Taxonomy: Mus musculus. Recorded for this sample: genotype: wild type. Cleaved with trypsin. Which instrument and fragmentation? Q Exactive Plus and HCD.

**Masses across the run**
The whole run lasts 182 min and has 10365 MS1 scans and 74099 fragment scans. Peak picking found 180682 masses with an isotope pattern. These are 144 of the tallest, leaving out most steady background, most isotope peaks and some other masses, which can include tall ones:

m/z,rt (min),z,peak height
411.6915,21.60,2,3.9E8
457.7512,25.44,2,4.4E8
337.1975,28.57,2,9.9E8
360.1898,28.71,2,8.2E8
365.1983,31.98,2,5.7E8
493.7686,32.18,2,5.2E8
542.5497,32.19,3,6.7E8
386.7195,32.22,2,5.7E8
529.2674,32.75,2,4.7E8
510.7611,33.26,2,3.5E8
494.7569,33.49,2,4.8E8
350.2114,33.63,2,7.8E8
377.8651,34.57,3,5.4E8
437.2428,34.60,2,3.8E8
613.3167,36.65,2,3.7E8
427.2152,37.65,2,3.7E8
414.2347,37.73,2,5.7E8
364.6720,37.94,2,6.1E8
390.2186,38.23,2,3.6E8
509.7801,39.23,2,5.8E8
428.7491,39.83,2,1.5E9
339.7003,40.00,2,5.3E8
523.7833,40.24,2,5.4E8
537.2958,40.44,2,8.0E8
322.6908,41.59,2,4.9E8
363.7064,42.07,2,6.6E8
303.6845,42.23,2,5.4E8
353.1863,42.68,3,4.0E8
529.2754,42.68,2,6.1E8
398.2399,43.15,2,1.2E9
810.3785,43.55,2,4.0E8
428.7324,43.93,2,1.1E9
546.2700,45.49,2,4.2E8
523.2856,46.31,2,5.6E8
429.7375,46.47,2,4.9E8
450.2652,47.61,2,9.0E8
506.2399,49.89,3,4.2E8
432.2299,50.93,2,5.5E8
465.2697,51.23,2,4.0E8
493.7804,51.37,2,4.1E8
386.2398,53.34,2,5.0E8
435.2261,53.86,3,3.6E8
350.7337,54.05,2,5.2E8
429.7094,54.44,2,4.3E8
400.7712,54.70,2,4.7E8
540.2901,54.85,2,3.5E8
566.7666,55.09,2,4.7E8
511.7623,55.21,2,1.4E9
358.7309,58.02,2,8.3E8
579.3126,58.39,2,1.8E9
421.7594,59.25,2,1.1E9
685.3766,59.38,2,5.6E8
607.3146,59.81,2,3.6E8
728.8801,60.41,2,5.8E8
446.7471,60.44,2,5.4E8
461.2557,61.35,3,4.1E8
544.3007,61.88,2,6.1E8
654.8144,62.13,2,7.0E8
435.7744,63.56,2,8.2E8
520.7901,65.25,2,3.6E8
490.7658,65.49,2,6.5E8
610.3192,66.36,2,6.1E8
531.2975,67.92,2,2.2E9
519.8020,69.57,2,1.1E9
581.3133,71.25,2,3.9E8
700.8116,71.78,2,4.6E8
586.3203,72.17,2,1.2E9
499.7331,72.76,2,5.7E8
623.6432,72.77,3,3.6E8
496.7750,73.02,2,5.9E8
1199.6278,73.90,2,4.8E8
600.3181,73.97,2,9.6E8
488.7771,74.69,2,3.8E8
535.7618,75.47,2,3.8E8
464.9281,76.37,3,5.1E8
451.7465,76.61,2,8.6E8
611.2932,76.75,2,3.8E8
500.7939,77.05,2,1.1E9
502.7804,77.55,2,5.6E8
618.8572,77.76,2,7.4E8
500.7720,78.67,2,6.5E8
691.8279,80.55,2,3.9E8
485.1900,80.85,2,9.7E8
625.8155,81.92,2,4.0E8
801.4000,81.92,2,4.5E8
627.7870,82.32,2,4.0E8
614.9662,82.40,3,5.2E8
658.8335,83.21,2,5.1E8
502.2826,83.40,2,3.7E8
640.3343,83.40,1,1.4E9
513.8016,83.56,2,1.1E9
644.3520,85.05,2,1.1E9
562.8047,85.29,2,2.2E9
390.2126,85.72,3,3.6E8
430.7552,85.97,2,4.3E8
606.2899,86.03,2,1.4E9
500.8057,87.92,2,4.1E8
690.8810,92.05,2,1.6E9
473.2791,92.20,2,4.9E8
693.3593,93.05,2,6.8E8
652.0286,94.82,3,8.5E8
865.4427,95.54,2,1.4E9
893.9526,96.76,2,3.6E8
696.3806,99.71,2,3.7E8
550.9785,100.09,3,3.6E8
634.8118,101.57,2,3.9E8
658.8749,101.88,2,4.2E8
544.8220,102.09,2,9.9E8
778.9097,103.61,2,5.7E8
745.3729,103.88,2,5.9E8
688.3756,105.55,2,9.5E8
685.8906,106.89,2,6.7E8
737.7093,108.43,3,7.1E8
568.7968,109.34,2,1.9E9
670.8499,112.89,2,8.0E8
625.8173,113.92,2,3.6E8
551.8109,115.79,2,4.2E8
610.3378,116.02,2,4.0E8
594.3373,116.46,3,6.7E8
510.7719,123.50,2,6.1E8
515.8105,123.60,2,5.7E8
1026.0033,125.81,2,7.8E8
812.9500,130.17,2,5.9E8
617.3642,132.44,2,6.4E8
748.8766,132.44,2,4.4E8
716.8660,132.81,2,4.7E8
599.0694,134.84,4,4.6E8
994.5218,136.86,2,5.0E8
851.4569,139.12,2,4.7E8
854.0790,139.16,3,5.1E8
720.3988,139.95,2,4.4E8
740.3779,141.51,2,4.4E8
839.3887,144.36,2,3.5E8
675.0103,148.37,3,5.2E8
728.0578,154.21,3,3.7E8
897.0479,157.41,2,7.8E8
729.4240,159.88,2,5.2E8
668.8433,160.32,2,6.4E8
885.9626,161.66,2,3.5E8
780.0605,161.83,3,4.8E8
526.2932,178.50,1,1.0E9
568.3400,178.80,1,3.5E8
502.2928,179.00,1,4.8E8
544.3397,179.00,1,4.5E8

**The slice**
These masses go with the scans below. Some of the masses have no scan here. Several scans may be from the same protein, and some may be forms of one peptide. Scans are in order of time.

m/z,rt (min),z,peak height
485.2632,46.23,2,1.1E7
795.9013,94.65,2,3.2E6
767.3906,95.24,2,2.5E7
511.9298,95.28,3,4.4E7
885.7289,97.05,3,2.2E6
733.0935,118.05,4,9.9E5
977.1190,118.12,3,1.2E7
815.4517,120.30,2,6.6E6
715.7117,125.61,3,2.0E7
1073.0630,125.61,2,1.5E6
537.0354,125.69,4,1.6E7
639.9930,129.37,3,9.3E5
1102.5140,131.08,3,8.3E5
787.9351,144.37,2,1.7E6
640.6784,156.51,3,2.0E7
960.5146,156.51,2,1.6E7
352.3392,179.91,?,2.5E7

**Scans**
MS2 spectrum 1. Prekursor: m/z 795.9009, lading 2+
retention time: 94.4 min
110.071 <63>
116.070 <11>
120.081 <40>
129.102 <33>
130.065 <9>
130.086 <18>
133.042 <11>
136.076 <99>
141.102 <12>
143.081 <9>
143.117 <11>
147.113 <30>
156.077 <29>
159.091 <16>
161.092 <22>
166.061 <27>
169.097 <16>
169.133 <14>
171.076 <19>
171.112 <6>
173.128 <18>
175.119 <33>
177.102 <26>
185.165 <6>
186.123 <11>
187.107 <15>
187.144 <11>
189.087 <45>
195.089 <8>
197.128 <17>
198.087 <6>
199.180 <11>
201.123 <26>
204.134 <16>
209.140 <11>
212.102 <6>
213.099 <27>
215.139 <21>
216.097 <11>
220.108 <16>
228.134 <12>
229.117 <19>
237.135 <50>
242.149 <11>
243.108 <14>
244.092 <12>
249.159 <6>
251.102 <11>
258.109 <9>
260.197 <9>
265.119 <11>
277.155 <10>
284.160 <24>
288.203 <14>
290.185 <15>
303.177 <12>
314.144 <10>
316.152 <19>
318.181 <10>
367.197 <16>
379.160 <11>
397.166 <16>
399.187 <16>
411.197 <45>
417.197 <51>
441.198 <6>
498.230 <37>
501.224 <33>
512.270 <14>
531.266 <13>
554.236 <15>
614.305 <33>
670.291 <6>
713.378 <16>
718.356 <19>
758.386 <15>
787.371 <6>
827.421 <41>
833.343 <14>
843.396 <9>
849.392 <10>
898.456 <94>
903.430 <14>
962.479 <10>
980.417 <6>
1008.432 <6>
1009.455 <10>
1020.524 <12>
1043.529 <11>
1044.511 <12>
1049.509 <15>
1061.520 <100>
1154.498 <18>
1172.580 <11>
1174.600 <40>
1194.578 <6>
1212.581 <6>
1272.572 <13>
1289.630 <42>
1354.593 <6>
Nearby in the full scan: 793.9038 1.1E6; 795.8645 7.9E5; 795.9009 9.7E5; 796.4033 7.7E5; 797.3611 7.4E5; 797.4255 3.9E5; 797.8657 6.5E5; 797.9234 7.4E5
Interpreted peaks: {"immonium H": 110.071, "y1-H2O": 129.102, "y1-NH3": 130.086, "immonium C(cam)": 133.042, "immonium Y": 136.076, "y1": 147.113, "a2": 161.092, "b2-H2O": 171.076, "SL-CO internal": 173.128, "b2": 189.087, "SL internal": 201.123, "LD internal": 229.117, "LY-CO internal": 249.159, "LY internal": 277.155, "b3-H2O": 284.160, "SLD internal": 316.152, "b4-H2O": 399.187, "b4": 417.197, "y3": 501.224, "b5-H2O": 512.270, "y8²⁺": 531.266, "y4": 614.305, "y5": 713.378, "y6": 827.421, "y7": 898.456, "y8": 1061.520, "y9": 1174.600, "y10": 1289.630}
Matches:
1) TSLDLYANVIH[Carbamidomethyl]C[Carbamidomethyl]K [65%]
2) TSLDLYANVIHC[Carbamidomethyl]K[Carbamidomethyl] [10%]
3) another sequence or form [25%]
From: Isocitrate dehydrogenase [NAD] subunit gamma 1, mitochondrial (Idh3g, P70404), if the peptide is right

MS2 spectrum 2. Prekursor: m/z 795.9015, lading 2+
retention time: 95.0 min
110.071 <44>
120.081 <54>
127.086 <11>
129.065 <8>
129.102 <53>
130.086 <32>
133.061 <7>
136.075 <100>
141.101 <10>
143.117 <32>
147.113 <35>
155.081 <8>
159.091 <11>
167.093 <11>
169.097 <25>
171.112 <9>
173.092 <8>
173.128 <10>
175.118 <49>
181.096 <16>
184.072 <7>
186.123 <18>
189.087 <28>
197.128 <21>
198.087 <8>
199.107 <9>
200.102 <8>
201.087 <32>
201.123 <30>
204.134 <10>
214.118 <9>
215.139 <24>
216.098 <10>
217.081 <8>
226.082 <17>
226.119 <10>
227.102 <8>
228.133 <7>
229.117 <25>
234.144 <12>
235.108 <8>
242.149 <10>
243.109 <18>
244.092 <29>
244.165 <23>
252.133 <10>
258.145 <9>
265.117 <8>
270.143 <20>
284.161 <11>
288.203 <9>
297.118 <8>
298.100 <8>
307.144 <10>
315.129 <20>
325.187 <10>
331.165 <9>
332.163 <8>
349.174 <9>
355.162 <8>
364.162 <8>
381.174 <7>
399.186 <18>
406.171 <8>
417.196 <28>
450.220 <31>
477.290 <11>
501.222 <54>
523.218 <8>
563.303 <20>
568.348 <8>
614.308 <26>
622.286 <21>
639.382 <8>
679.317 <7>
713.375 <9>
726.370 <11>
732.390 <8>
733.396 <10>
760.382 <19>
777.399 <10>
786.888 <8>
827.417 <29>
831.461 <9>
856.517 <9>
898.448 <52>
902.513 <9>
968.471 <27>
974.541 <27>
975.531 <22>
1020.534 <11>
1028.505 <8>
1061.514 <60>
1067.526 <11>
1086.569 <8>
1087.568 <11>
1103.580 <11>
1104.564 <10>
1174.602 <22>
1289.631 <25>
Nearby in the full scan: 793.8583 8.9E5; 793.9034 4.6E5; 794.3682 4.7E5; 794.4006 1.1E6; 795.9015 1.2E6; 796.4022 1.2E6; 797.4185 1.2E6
Interpreted peaks: {"immonium H": 110.071, "y1-H2O": 129.102, "y1-NH3": 130.086, "immonium Y": 136.075, "y1": 147.113, "b2": 189.087, "b3-H2O": 284.161, "y2": 307.144, "b4-H2O": 399.186, "b4": 417.196, "y3": 501.222, "y4": 614.308, "y5": 713.375, "parent-H2O²⁺": 786.888, "y6": 827.417, "y7": 898.448, "y8": 1061.514, "y9": 1174.602, "y10": 1289.631}
Matches:
1) TSLDLYANVIH[Carbamidomethyl]C[Carbamidomethyl]K [75%]
2) another sequence or form [25%]
From: Isocitrate dehydrogenase [NAD] subunit gamma 1, mitochondrial (Idh3g, P70404), if the peptide is right

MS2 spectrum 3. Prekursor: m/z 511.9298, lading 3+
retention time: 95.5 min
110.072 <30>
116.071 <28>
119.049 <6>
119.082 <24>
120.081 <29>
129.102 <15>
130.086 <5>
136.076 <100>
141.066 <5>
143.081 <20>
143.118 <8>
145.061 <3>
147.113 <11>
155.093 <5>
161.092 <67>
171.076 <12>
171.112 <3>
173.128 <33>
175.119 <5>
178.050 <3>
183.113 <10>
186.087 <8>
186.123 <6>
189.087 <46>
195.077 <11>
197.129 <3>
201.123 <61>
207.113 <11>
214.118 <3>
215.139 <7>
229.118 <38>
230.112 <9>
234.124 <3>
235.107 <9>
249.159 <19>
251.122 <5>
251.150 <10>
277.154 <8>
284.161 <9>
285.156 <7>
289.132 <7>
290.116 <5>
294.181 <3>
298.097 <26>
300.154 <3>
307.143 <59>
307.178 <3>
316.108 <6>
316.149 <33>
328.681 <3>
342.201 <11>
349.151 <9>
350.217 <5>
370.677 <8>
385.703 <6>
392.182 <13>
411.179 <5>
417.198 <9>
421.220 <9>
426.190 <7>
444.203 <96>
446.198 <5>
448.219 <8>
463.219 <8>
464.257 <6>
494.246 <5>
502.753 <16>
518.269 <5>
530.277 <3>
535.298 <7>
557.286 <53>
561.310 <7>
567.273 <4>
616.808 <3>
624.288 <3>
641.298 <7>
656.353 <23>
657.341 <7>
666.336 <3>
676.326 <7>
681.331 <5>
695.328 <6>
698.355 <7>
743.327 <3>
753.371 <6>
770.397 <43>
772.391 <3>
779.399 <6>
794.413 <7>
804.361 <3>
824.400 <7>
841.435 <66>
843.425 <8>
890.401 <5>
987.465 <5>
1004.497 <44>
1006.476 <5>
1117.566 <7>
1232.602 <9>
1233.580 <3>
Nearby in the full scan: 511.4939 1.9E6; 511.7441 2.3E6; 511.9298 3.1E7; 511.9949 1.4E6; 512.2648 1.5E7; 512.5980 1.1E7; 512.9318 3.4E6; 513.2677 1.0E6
Interpreted peaks: {"immonium H": 110.072, "y1-H2O": 129.102, "y1-NH3": 130.086, "immonium Y": 136.076, "y1": 147.113, "a2": 161.092, "b2-H2O": 171.076, "SL-CO internal": 173.128, "SL-H2O internal": 183.113, "AN internal": 186.087, "NV-CO internal": 186.123, "b2": 189.087, "SL internal": 201.123, "YA-CO internal": 207.113, "NV internal": 214.118, "LD internal": 229.118, "YA internal": 235.107, "LY-CO internal": 249.159, "IH internal": 251.150, "LY internal": 277.154, "b3-H2O": 284.161, "ANV internal": 285.156, "y2-H2O": 289.132, "y2-NH3": 290.116, "HC[Carbamidomethyl] internal": 298.097, "y2": 307.143, "SLD internal": 316.149, "y5²⁺": 328.681, "LDL internal": 342.201, "YAN internal": 349.151, "VIH internal": 350.217, "y6²⁺": 385.703, "DLY internal": 392.182, "IHC[Carbamidomethyl] internal": 411.179, "b4": 417.198, "y7²⁺": 421.220, "y3-H2O": 426.190, "y3": 444.203, "YANV internal": 448.219, "DLYA internal": 463.219, "y8²⁺": 502.753, "b5": 530.277, "y4": 557.286, "y10²⁺": 616.808, "y5": 656.353, "y6-NH3": 753.371, "y6": 770.397, "y7-NH3": 824.400, "y7": 841.435, "y8-NH3": 987.465, "y8": 1004.497, "y10": 1232.602}
Matches:
1) TSLDLYANVIHC[Carbamidomethyl]K [99%]
From: Isocitrate dehydrogenase [NAD] subunit gamma 1, mitochondrial (Idh3g, P70404)

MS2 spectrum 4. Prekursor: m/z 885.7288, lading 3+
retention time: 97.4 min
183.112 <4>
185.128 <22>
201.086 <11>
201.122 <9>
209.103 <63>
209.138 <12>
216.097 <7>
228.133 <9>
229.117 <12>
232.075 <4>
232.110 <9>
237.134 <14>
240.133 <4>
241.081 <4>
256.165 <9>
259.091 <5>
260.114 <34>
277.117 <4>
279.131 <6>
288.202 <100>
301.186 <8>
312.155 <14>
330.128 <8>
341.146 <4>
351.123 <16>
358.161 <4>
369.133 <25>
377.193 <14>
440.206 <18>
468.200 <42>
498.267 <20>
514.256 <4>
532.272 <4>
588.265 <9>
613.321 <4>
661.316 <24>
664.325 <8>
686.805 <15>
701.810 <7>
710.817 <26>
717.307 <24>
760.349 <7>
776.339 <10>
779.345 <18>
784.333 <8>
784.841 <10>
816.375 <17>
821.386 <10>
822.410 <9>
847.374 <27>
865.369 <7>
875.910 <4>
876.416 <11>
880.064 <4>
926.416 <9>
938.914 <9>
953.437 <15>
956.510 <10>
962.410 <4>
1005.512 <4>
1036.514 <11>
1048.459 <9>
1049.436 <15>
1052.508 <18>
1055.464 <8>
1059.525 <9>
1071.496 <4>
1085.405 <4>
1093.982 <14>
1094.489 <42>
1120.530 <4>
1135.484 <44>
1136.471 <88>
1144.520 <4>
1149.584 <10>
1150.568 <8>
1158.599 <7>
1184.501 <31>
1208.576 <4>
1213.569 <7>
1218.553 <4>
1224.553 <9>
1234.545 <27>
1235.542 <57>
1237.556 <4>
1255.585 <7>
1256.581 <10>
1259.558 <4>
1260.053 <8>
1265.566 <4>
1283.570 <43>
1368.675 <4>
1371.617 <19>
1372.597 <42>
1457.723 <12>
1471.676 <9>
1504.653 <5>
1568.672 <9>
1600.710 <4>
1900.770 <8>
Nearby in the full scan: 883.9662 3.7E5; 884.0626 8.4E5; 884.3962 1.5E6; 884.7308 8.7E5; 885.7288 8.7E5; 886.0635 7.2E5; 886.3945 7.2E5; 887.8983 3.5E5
Interpreted peaks: {"EV-CO internal": 201.122, "b2": 209.103, "VH-CO internal": 209.138, "EV internal": 229.117, "AC[Carbamidomethyl] internal": 232.075, "VH internal": 237.134, "EE-H2O internal": 241.081, "EE internal": 259.091, "FE internal": 277.117, "y2": 288.202, "PVD internal": 312.155, "b3-H2O": 351.123, "EEV internal": 358.161, "b3": 369.133, "a4": 440.206, "b4": 468.200, "y4-H2O": 514.256, "y4": 532.272, "PVDFE internal": 588.265, "y5": 661.316, "b6": 664.325, "y12²⁺": 686.805, "b12-H2O²⁺": 701.810, "b12²⁺": 710.817, "PVDFEE internal": 717.307, "b13²⁺": 760.349, "y6": 776.339, "b7": 779.345, "y7": 847.374, "y15²⁺": 865.369, "parent-NH3³⁺": 880.064, "b8": 926.416, "y16²⁺": 938.914, "y8": 962.410, "y9": 1049.436, "b9": 1055.464, "y19²⁺": 1094.489, "y10": 1136.471, "b10": 1184.501, "y11": 1235.542, "y22²⁺": 1259.558, "y22²⁺ iso1": 1260.053, "b11-H2O": 1265.566, "b11": 1283.570, "y12": 1372.597, "y13": 1471.676, "y14": 1600.710}
Matches:
1) HAC[Carbamidomethyl]VPVDFEEVHVSSN[Deamidated]ADEEDIR [99%]
From: Isocitrate dehydrogenase [NAD] subunit gamma 1, mitochondrial (Idh3g, P70404)

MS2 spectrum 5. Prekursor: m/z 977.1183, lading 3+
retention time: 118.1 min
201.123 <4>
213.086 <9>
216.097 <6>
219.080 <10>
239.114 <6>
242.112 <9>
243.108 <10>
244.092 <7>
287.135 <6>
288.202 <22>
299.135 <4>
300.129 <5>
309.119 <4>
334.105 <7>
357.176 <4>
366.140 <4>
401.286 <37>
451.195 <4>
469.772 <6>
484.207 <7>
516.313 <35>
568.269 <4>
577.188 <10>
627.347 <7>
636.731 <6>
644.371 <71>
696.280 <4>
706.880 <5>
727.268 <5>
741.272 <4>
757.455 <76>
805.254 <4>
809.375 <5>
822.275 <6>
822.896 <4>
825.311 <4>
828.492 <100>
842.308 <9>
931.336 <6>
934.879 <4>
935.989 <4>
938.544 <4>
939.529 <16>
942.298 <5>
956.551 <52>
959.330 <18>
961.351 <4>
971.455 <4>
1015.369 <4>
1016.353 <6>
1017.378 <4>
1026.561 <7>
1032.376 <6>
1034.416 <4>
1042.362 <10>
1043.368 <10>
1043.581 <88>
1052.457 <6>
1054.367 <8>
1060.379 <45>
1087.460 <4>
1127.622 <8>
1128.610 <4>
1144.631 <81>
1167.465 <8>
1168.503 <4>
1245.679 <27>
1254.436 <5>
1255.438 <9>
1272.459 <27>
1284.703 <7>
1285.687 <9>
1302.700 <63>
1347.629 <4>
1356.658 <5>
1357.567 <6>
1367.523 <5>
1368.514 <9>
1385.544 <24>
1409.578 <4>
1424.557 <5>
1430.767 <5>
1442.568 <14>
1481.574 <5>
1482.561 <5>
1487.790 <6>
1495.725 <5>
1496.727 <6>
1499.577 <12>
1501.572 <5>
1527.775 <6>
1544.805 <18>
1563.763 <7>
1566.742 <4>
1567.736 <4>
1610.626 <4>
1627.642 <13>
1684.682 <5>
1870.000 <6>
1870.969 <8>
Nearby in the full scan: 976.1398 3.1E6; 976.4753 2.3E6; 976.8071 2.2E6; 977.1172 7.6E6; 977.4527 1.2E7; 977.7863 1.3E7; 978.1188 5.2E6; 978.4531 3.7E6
Interpreted peaks: {"PD internal": 213.086, "SQ internal": 216.097, "b2": 219.080, "HT internal": 239.114, "GGQ internal": 243.108, "NE internal": 244.092, "QGT internal": 287.135, "y2": 288.202, "GGQG internal": 300.129, "b3": 334.105, "IQD internal": 357.176, "y3": 401.286, "HTPD internal": 451.195, "y8-H2O²⁺": 469.772, "y4": 516.313, "PDIGGQ internal": 568.269, "b5": 577.188, "y5-NH3": 627.347, "b11²⁺": 636.731, "y5": 644.371, "y13-H2O²⁺": 706.880, "y6": 757.455, "b7-NH3": 805.254, "b7": 822.275, "y7": 828.492, "a8": 931.336, "b18-H2O²⁺": 934.879, "y8-H2O": 938.544, "y8-NH3": 939.529, "b8-NH3": 942.298, "y8": 956.551, "b8": 959.330, "y9-NH3": 1026.561, "b9-H2O": 1042.362, "b9-H2O iso1": 1043.368, "y9": 1043.581, "b9": 1060.379, "y10": 1144.631, "y11": 1245.679, "b11-NH3": 1255.438, "b11": 1272.459, "y12": 1302.700, "y25-NH3²⁺": 1347.629, "b12-H2O": 1367.523, "b12-NH3": 1368.514, "b12": 1385.544, "b13-H2O": 1424.557, "y13": 1430.767, "b13": 1442.568, "b14-H2O": 1481.574, "b14-NH3": 1482.561, "y14": 1487.790, "b14": 1499.577, "y15-NH3": 1527.775, "y15": 1544.805, "b15-NH3": 1610.626, "b15": 1627.642}
Matches:
1) SMDNENMHTPDIGGQGTTSQAIQDIIR [99%]
From: Isocitrate dehydrogenase [NAD] subunit gamma 1, mitochondrial (Idh3g, P70404)

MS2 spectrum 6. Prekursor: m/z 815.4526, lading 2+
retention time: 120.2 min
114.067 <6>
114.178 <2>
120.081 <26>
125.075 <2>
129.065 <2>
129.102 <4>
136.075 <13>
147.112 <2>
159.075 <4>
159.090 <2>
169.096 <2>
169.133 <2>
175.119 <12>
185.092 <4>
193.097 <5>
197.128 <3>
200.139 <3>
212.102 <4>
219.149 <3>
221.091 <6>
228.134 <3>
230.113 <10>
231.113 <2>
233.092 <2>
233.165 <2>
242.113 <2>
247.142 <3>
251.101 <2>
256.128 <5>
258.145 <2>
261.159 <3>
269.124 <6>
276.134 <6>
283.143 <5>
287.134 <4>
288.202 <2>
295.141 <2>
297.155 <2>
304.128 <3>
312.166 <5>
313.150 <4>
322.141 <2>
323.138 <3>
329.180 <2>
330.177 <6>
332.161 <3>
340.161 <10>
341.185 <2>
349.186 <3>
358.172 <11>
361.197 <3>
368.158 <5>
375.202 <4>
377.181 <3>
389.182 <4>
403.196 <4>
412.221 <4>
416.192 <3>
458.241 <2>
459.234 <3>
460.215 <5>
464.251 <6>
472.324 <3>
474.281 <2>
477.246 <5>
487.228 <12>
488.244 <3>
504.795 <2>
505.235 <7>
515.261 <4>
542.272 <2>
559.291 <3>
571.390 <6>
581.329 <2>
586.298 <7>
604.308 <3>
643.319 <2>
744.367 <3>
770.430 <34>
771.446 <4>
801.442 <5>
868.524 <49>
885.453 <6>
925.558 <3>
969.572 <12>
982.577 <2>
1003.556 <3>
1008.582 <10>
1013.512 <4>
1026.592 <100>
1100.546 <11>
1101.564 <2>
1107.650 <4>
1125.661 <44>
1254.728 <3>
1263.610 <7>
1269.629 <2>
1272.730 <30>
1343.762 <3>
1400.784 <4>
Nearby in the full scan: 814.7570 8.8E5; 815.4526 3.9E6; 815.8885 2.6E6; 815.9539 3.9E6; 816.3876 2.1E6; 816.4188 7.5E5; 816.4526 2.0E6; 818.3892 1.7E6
Interpreted peaks: {"immonium F": 120.081, "b2": 129.065, "TG internal": 159.075, "PA internal": 169.096, "y1": 175.119, "b3-H2O": 212.102, "FV-CO internal": 219.149, "b3": 230.113, "FV internal": 247.142, "GTP internal": 256.128, "VGT internal": 258.145, "b4-H2O": 269.124, "GAF internal": 276.134, "b4": 287.134, "y2": 288.202, "a5": 330.177, "b5-H2O": 340.161, "b5": 358.172, "GAFV internal": 375.202, "TGAF internal": 377.181, "y4": 472.324, "a6": 477.246, "b6-H2O": 487.228, "y10-H2O²⁺": 504.795, "b6": 505.235, "y5": 571.390, "PAEVAL internal": 581.329, "b7-H2O": 586.298, "b7": 604.308, "b8-H2O": 643.319, "b9-H2O": 744.367, "y8": 868.524, "y9": 969.572, "y10-H2O": 1008.582, "y10": 1026.592, "y11-H2O": 1107.650, "y11": 1125.661, "y12-H2O": 1254.728, "y12": 1272.730, "y13": 1343.762, "y14": 1400.784}
Matches:
1) GATGAFVGTPAEVALIR [99%]
From: Mitochondrial 2-oxoglutarate/malate carrier protein (Slc25a11, Q9CR62)

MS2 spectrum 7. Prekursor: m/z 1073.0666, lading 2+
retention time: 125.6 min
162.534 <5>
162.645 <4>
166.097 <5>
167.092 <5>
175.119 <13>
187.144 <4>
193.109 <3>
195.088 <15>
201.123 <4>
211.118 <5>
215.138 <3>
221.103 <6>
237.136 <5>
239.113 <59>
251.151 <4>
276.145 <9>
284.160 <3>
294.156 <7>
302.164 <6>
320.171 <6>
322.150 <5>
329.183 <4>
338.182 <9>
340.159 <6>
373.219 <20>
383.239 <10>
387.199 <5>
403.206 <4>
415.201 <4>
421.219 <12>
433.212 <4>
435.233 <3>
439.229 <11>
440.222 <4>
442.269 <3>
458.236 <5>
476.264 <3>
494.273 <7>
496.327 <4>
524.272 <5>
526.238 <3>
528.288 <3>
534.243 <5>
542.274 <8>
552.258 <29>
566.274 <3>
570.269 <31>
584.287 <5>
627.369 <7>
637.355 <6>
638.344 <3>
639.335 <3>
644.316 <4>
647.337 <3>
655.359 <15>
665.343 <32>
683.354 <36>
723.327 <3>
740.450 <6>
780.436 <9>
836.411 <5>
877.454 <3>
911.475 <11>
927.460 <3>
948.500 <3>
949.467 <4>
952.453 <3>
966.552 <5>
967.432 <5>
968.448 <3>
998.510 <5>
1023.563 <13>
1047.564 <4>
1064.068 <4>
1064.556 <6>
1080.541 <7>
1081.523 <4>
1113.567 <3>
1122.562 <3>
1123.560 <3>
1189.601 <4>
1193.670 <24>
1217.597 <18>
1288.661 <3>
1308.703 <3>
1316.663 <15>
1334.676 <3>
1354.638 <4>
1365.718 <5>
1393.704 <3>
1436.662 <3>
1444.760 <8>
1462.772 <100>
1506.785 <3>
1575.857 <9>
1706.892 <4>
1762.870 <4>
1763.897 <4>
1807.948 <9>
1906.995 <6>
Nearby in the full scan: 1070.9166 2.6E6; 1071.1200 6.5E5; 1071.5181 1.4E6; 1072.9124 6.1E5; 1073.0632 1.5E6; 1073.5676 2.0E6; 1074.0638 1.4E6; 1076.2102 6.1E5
Interpreted peaks: {"TV internal": 201.123, "a2": 211.118, "b2-H2O": 221.103, "HV internal": 237.136, "b2": 239.113, "LH internal": 251.151, "b3-H2O": 320.171, "b3": 338.182, "y3": 383.239, "b4-H2O": 421.219, "TVTM internal": 433.212, "b4": 439.229, "y4": 496.327, "a5": 542.274, "b5-H2O": 552.258, "b5": 570.269, "y5": 627.369, "a6": 655.359, "b6-H2O": 665.343, "b6": 683.354, "y6": 740.450, "b9": 952.453, "y8": 966.552, "y9": 1023.563, "parent-H2O²⁺": 1064.068, "parent-NH3²⁺": 1064.556, "b11": 1122.562, "b11 iso1": 1123.560, "y11": 1193.670, "y12": 1308.703, "y13": 1365.718, "y14-H2O": 1444.760, "y14": 1462.772, "y15": 1575.857, "y16": 1706.892, "b17": 1762.870, "y17": 1807.948, "y18": 1906.995}
Matches:
1) HTVTMIPGDGIGPELMLHVK [99%]
From: Isocitrate dehydrogenase [NAD] subunit gamma 1, mitochondrial (Idh3g, P70404)

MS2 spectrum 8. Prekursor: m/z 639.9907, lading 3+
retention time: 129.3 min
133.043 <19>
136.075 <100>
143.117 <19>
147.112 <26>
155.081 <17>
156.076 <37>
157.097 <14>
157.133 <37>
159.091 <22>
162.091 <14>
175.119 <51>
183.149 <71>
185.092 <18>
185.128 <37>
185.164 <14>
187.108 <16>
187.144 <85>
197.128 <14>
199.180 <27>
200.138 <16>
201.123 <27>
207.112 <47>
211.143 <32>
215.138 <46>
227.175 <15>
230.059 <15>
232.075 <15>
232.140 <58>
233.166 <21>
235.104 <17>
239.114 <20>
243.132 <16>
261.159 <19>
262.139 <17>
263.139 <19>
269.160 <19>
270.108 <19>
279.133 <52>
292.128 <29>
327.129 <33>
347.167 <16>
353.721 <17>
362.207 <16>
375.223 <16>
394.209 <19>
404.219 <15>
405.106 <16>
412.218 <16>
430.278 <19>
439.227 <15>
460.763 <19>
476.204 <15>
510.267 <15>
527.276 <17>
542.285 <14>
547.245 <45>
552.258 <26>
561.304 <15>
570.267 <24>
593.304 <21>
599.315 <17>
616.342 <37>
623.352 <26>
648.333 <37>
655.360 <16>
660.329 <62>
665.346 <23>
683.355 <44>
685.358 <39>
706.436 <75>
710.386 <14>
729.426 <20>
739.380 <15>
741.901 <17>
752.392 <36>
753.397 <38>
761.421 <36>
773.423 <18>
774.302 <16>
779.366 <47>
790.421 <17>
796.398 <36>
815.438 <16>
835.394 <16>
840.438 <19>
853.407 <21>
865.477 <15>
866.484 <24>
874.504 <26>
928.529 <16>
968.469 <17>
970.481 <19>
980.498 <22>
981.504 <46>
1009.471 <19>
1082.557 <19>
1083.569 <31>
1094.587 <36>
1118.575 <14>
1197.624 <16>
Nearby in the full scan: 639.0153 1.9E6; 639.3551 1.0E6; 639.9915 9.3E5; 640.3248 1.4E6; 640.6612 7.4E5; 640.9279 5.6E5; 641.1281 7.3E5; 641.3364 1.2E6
Compared with scan 7, the neutral mass is about 227.17 Da lighter. Shared peaks include that scan's b2, b4, b5 and b6. Moved by the same mass: that scan's y3 to 156.076 (y1 here), y4 to 269.160 (y2 here), y8 to 739.380 (y6 here), y9 to 796.398 (y7 here).
Interpreted peaks: {"y1": 156.076, "b2": 239.114, "y2": 269.160, "b4": 439.227, "b5-H2O": 552.258, "b5": 570.267, "a6": 655.360, "b6-H2O": 665.346, "b6": 683.355, "y6": 739.380, "y7": 796.398, "y16²⁺": 840.438, "b10": 1009.471}
Matches:
1) HTVTMIPGDGIGPELMLH [90%]
From: Isocitrate dehydrogenase [NAD] subunit gamma 1, mitochondrial (Idh3g, P70404)

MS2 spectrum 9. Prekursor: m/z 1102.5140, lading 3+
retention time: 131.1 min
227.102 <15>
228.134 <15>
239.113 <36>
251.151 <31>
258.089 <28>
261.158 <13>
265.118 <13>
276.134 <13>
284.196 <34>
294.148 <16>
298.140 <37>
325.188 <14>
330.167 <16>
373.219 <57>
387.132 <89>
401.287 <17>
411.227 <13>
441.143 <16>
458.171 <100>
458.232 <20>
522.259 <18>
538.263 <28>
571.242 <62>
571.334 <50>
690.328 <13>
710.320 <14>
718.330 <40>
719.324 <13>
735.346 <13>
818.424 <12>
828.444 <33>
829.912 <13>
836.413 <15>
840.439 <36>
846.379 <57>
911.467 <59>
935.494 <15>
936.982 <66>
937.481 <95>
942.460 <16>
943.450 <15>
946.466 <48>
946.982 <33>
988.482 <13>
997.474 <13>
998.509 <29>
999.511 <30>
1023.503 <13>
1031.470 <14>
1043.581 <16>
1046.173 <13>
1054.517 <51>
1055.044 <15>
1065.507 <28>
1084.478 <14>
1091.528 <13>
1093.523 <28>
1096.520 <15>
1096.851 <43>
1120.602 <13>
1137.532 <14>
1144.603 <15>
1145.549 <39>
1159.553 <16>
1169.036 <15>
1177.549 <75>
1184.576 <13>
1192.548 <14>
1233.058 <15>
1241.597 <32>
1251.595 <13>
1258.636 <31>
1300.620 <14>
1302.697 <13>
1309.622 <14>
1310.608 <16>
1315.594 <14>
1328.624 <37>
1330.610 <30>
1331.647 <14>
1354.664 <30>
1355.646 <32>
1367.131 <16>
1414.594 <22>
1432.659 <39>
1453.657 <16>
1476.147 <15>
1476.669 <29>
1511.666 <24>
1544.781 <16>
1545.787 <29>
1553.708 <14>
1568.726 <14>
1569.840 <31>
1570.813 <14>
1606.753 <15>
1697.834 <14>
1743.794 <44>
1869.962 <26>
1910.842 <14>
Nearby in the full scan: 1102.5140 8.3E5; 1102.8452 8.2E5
Interpreted peaks: {"b3": 284.196, "y3": 401.287, "y18-H2O²⁺": 937.481, "y18²⁺": 946.466, "y19-NH3²⁺": 988.482, "y9": 1043.581, "parent-H2O³⁺": 1096.520, "parent-NH3³⁺": 1096.851, "y24-H2O²⁺": 1300.620, "y12": 1302.697, "y24²⁺": 1309.622, "y25²⁺": 1367.131, "b13": 1414.594, "y26²⁺": 1432.659, "y27²⁺": 1476.147, "b14": 1511.666, "y15": 1544.781, "y15 iso1": 1545.787}
Matches:
1) AVLASMDNENMHTPDIGGQGTTSQAIQDIIR + a sodium ion in place of a proton (+21.982 Da) (site open) [40%]
2) another sequence or form [60%]
From: Isocitrate dehydrogenase [NAD] subunit gamma 1, mitochondrial (Idh3g, P70404), if the peptide is right

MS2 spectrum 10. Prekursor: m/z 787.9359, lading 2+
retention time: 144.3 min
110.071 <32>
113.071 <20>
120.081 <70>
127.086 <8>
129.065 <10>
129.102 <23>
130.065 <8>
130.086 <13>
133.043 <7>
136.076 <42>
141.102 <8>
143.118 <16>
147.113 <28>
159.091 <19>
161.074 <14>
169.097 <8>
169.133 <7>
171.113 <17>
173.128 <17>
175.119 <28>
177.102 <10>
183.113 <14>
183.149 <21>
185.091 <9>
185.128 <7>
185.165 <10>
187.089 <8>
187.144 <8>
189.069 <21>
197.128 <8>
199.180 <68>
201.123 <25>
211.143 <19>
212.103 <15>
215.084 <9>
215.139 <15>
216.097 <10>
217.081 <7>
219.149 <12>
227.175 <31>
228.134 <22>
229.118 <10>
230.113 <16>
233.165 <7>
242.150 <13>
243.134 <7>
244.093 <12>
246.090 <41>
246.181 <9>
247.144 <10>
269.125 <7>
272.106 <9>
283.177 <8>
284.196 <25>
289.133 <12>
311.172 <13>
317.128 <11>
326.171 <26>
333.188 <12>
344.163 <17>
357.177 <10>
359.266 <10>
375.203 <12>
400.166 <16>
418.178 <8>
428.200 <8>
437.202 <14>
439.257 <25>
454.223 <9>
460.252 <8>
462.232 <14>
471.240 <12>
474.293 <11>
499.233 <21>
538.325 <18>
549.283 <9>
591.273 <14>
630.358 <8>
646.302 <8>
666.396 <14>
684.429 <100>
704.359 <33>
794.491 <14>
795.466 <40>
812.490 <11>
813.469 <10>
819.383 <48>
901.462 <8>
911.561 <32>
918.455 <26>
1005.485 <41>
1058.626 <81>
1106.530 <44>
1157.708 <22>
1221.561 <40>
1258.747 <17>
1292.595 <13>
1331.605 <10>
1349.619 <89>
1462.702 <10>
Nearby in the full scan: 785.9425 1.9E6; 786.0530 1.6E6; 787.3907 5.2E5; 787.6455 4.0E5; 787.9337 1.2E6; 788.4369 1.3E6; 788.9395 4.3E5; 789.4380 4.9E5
Interpreted peaks: {"immonium F": 120.081, "y1-H2O": 129.102, "y1-NH3": 130.086, "y1": 147.113, "a2": 161.074, "b2": 189.069, "GAT-H2O internal": 212.103, "GAT internal": 230.113, "b3": 246.090, "y2": 246.181, "a4": 289.133, "b4": 317.128, "PLD internal": 326.171, "y3": 359.266, "FVQ internal": 375.203, "b5-H2O": 400.166, "b5": 418.178, "PLDL internal": 439.257, "y4": 474.293, "b6-H2O": 499.233, "PLDLV internal": 538.325, "b7-H2O": 646.302, "y6": 684.429, "y7-NH3": 795.466, "y7": 812.490, "y8": 911.561, "y9": 1058.626, "y10": 1157.708, "y11": 1258.747}
Matches:
1) GMGATVFVQPLDLVK [99%]
From: Mitochondrial 2-oxoglutarate/malate carrier protein (Slc25a11, Q9CR62)

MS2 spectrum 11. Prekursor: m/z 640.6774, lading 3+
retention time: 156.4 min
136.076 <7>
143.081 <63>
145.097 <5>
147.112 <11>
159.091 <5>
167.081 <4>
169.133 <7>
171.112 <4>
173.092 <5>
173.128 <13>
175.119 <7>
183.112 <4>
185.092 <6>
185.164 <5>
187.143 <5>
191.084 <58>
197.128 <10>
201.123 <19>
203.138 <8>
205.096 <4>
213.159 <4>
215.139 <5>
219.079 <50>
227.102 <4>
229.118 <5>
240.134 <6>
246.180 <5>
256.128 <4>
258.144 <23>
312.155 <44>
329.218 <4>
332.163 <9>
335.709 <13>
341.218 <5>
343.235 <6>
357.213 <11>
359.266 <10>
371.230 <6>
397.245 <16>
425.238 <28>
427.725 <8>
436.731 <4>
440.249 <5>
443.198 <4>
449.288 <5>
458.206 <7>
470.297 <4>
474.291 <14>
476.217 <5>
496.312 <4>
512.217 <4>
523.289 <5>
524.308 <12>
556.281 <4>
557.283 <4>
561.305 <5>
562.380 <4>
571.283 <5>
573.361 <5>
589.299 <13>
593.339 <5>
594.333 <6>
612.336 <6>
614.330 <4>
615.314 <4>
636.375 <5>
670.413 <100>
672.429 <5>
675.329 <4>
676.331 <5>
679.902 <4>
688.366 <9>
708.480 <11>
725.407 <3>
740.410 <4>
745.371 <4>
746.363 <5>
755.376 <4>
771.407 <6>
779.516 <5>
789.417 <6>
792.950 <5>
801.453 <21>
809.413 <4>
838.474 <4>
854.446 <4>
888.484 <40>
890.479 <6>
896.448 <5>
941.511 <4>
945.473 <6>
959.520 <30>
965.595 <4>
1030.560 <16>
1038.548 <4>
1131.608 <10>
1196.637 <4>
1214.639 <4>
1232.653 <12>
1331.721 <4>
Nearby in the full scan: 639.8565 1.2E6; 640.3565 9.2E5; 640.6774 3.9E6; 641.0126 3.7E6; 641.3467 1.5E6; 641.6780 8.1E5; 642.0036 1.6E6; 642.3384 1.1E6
Interpreted peaks: {"AA internal": 143.081, "TA-CO internal": 145.097, "y1": 147.112, "PV-CO internal": 169.133, "GL internal": 171.112, "TA internal": 173.092, "IS-CO internal": 173.128, "IS-H2O internal": 183.112, "LV-CO internal": 185.164, "a2": 191.084, "PV internal": 197.128, "IS internal": 201.123, "LV internal": 213.159, "b2": 219.079, "DI internal": 229.118, "ISG-H2O internal": 240.134, "y2": 246.180, "ISG internal": 258.144, "PVD internal": 312.155, "b3": 332.163, "y6²⁺": 335.709, "SGLV internal": 357.213, "y3": 359.266, "ISGL internal": 371.230, "PVDI internal": 425.238, "MPVD internal": 443.198, "b5-H2O": 458.206, "y4": 474.291, "b5": 476.217, "PVDIV internal": 524.308, "a6": 561.305, "y5": 573.361, "b6": 589.299, "y6": 670.413, "b7": 688.366, "b8-H2O": 771.407, "b8": 789.417, "y7": 801.453, "y8": 888.484, "y9-H2O": 941.511, "y9": 959.520, "y10": 1030.560, "y11": 1131.608, "y12-H2O": 1214.639, "y12": 1232.653, "y13": 1331.721}
Matches:
1) SMISGLVTTAASMPVDIVK [99%]
From: Mitochondrial 2-oxoglutarate/malate carrier protein (Slc25a11, Q9CR62)

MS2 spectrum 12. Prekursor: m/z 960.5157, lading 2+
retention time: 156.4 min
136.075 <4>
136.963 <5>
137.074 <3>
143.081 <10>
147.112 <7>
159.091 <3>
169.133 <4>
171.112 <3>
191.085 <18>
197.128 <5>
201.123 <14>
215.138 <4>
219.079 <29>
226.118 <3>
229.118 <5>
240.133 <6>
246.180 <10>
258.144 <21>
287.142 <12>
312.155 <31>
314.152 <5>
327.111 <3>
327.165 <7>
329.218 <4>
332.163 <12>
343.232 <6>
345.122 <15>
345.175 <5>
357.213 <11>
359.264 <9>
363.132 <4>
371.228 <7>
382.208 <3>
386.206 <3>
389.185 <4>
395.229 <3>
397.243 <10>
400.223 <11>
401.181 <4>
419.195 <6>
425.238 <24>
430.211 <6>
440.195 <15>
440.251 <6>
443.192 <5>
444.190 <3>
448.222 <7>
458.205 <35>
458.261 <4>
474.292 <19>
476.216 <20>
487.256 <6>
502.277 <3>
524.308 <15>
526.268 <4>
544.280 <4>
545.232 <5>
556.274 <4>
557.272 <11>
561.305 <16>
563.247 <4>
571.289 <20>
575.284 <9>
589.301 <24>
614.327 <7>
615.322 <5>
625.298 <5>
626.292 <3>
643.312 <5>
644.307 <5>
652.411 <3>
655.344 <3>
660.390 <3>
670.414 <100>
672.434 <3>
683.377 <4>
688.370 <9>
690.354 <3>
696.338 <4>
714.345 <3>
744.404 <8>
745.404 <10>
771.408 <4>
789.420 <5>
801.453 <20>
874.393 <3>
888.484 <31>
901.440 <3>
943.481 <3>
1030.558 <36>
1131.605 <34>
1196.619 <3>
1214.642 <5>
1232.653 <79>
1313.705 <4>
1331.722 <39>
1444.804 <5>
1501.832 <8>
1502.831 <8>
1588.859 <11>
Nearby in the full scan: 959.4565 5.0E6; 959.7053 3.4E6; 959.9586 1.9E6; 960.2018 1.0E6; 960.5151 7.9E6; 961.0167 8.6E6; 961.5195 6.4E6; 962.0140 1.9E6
Same neutral mass as scan 11, at another charge and at about the same time. Recurring here: that scan's y4, y6, y7, y8, y10, y11, y12 and y13.
Interpreted peaks: {"AA internal": 143.081, "y1": 147.112, "PV-CO internal": 169.133, "GL internal": 171.112, "a2": 191.085, "PV internal": 197.128, "IS internal": 201.123, "b2": 219.079, "DI internal": 229.118, "ISG-H2O internal": 240.133, "y2": 246.180, "ISG internal": 258.144, "PVD internal": 312.155, "b3-H2O": 314.152, "b3": 332.163, "TTAA internal": 345.175, "SGLV internal": 357.213, "y3": 359.264, "ISGL internal": 371.228, "MISG internal": 389.185, "b4-H2O": 401.181, "b4": 419.195, "PVDI internal": 425.238, "MPVD internal": 443.192, "a5": 448.222, "b5-H2O": 458.205, "y4": 474.292, "b5": 476.216, "PVDIV internal": 524.308, "a6": 561.305, "b6-H2O": 571.289, "b6": 589.301, "y6": 670.414, "b7": 688.370, "b8-H2O": 771.408, "b8": 789.420, "y7": 801.453, "y8": 888.484, "y10": 1030.558, "y11": 1131.605, "y12-H2O": 1214.642, "y12": 1232.653, "y13-H2O": 1313.705, "y13": 1331.722, "y14": 1444.804, "y15": 1501.832, "y15 iso1": 1502.831, "y16": 1588.859}
Matches:
1) SMISGLVTTAASMPVDIVK [99%]
From: Mitochondrial 2-oxoglutarate/malate carrier protein (Slc25a11, Q9CR62)

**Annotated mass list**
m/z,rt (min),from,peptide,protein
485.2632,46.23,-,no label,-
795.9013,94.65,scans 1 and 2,TSLDLYANVIH[Carbamidomethyl]C[Carbamidomethyl]K (uncertain),"Idh3g, if the peptide is right"
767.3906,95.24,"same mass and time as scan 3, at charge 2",TSLDLYANVIHC[Carbamidomethyl]K,Idh3g
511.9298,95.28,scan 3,TSLDLYANVIHC[Carbamidomethyl]K,Idh3g
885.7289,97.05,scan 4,HAC[Carbamidomethyl]VPVDFEEVHVSSN[Deamidated]ADEEDIR,Idh3g
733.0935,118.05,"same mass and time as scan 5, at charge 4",SMDNENMHTPDIGGQGTTSQAIQDIIR,Idh3g
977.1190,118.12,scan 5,SMDNENMHTPDIGGQGTTSQAIQDIIR,Idh3g
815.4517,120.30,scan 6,GATGAFVGTPAEVALIR,Slc25a11
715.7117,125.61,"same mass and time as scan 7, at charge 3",HTVTMIPGDGIGPELMLHVK,Idh3g
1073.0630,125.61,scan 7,HTVTMIPGDGIGPELMLHVK,Idh3g
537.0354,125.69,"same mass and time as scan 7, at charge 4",HTVTMIPGDGIGPELMLHVK,Idh3g
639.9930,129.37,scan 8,HTVTMIPGDGIGPELMLH,Idh3g
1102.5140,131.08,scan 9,"AVLASMDNENMHTPDIGGQGTTSQAIQDIIR, carrying a sodium ion in place of a proton (+21.982 Da) at an undetermined site (only a guess)","Idh3g, if the peptide is right"
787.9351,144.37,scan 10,GMGATVFVQPLDLVK,Slc25a11
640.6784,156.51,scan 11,SMISGLVTTAASMPVDIVK,Slc25a11
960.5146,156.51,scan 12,SMISGLVTTAASMPVDIVK,Slc25a11
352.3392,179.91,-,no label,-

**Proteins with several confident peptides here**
- Scans 3, 4, 5, 7 and 8: 5 peptides of Isocitrate dehydrogenase [NAD] subunit gamma 1, mitochondrial (Idh3g, P70404). These scans cover residues 55-74, 79-101, 137-149 and 355-381 of its 393 residues. Scans 1, 2 and 9 may belong here too.
- Scans 6, 10, 11 and 12: 3 peptides of Mitochondrial 2-oxoglutarate/malate carrier protein (Slc25a11, Q9CR62). These scans cover residues 32-46, 130-146 and 226-244 of its 314 residues.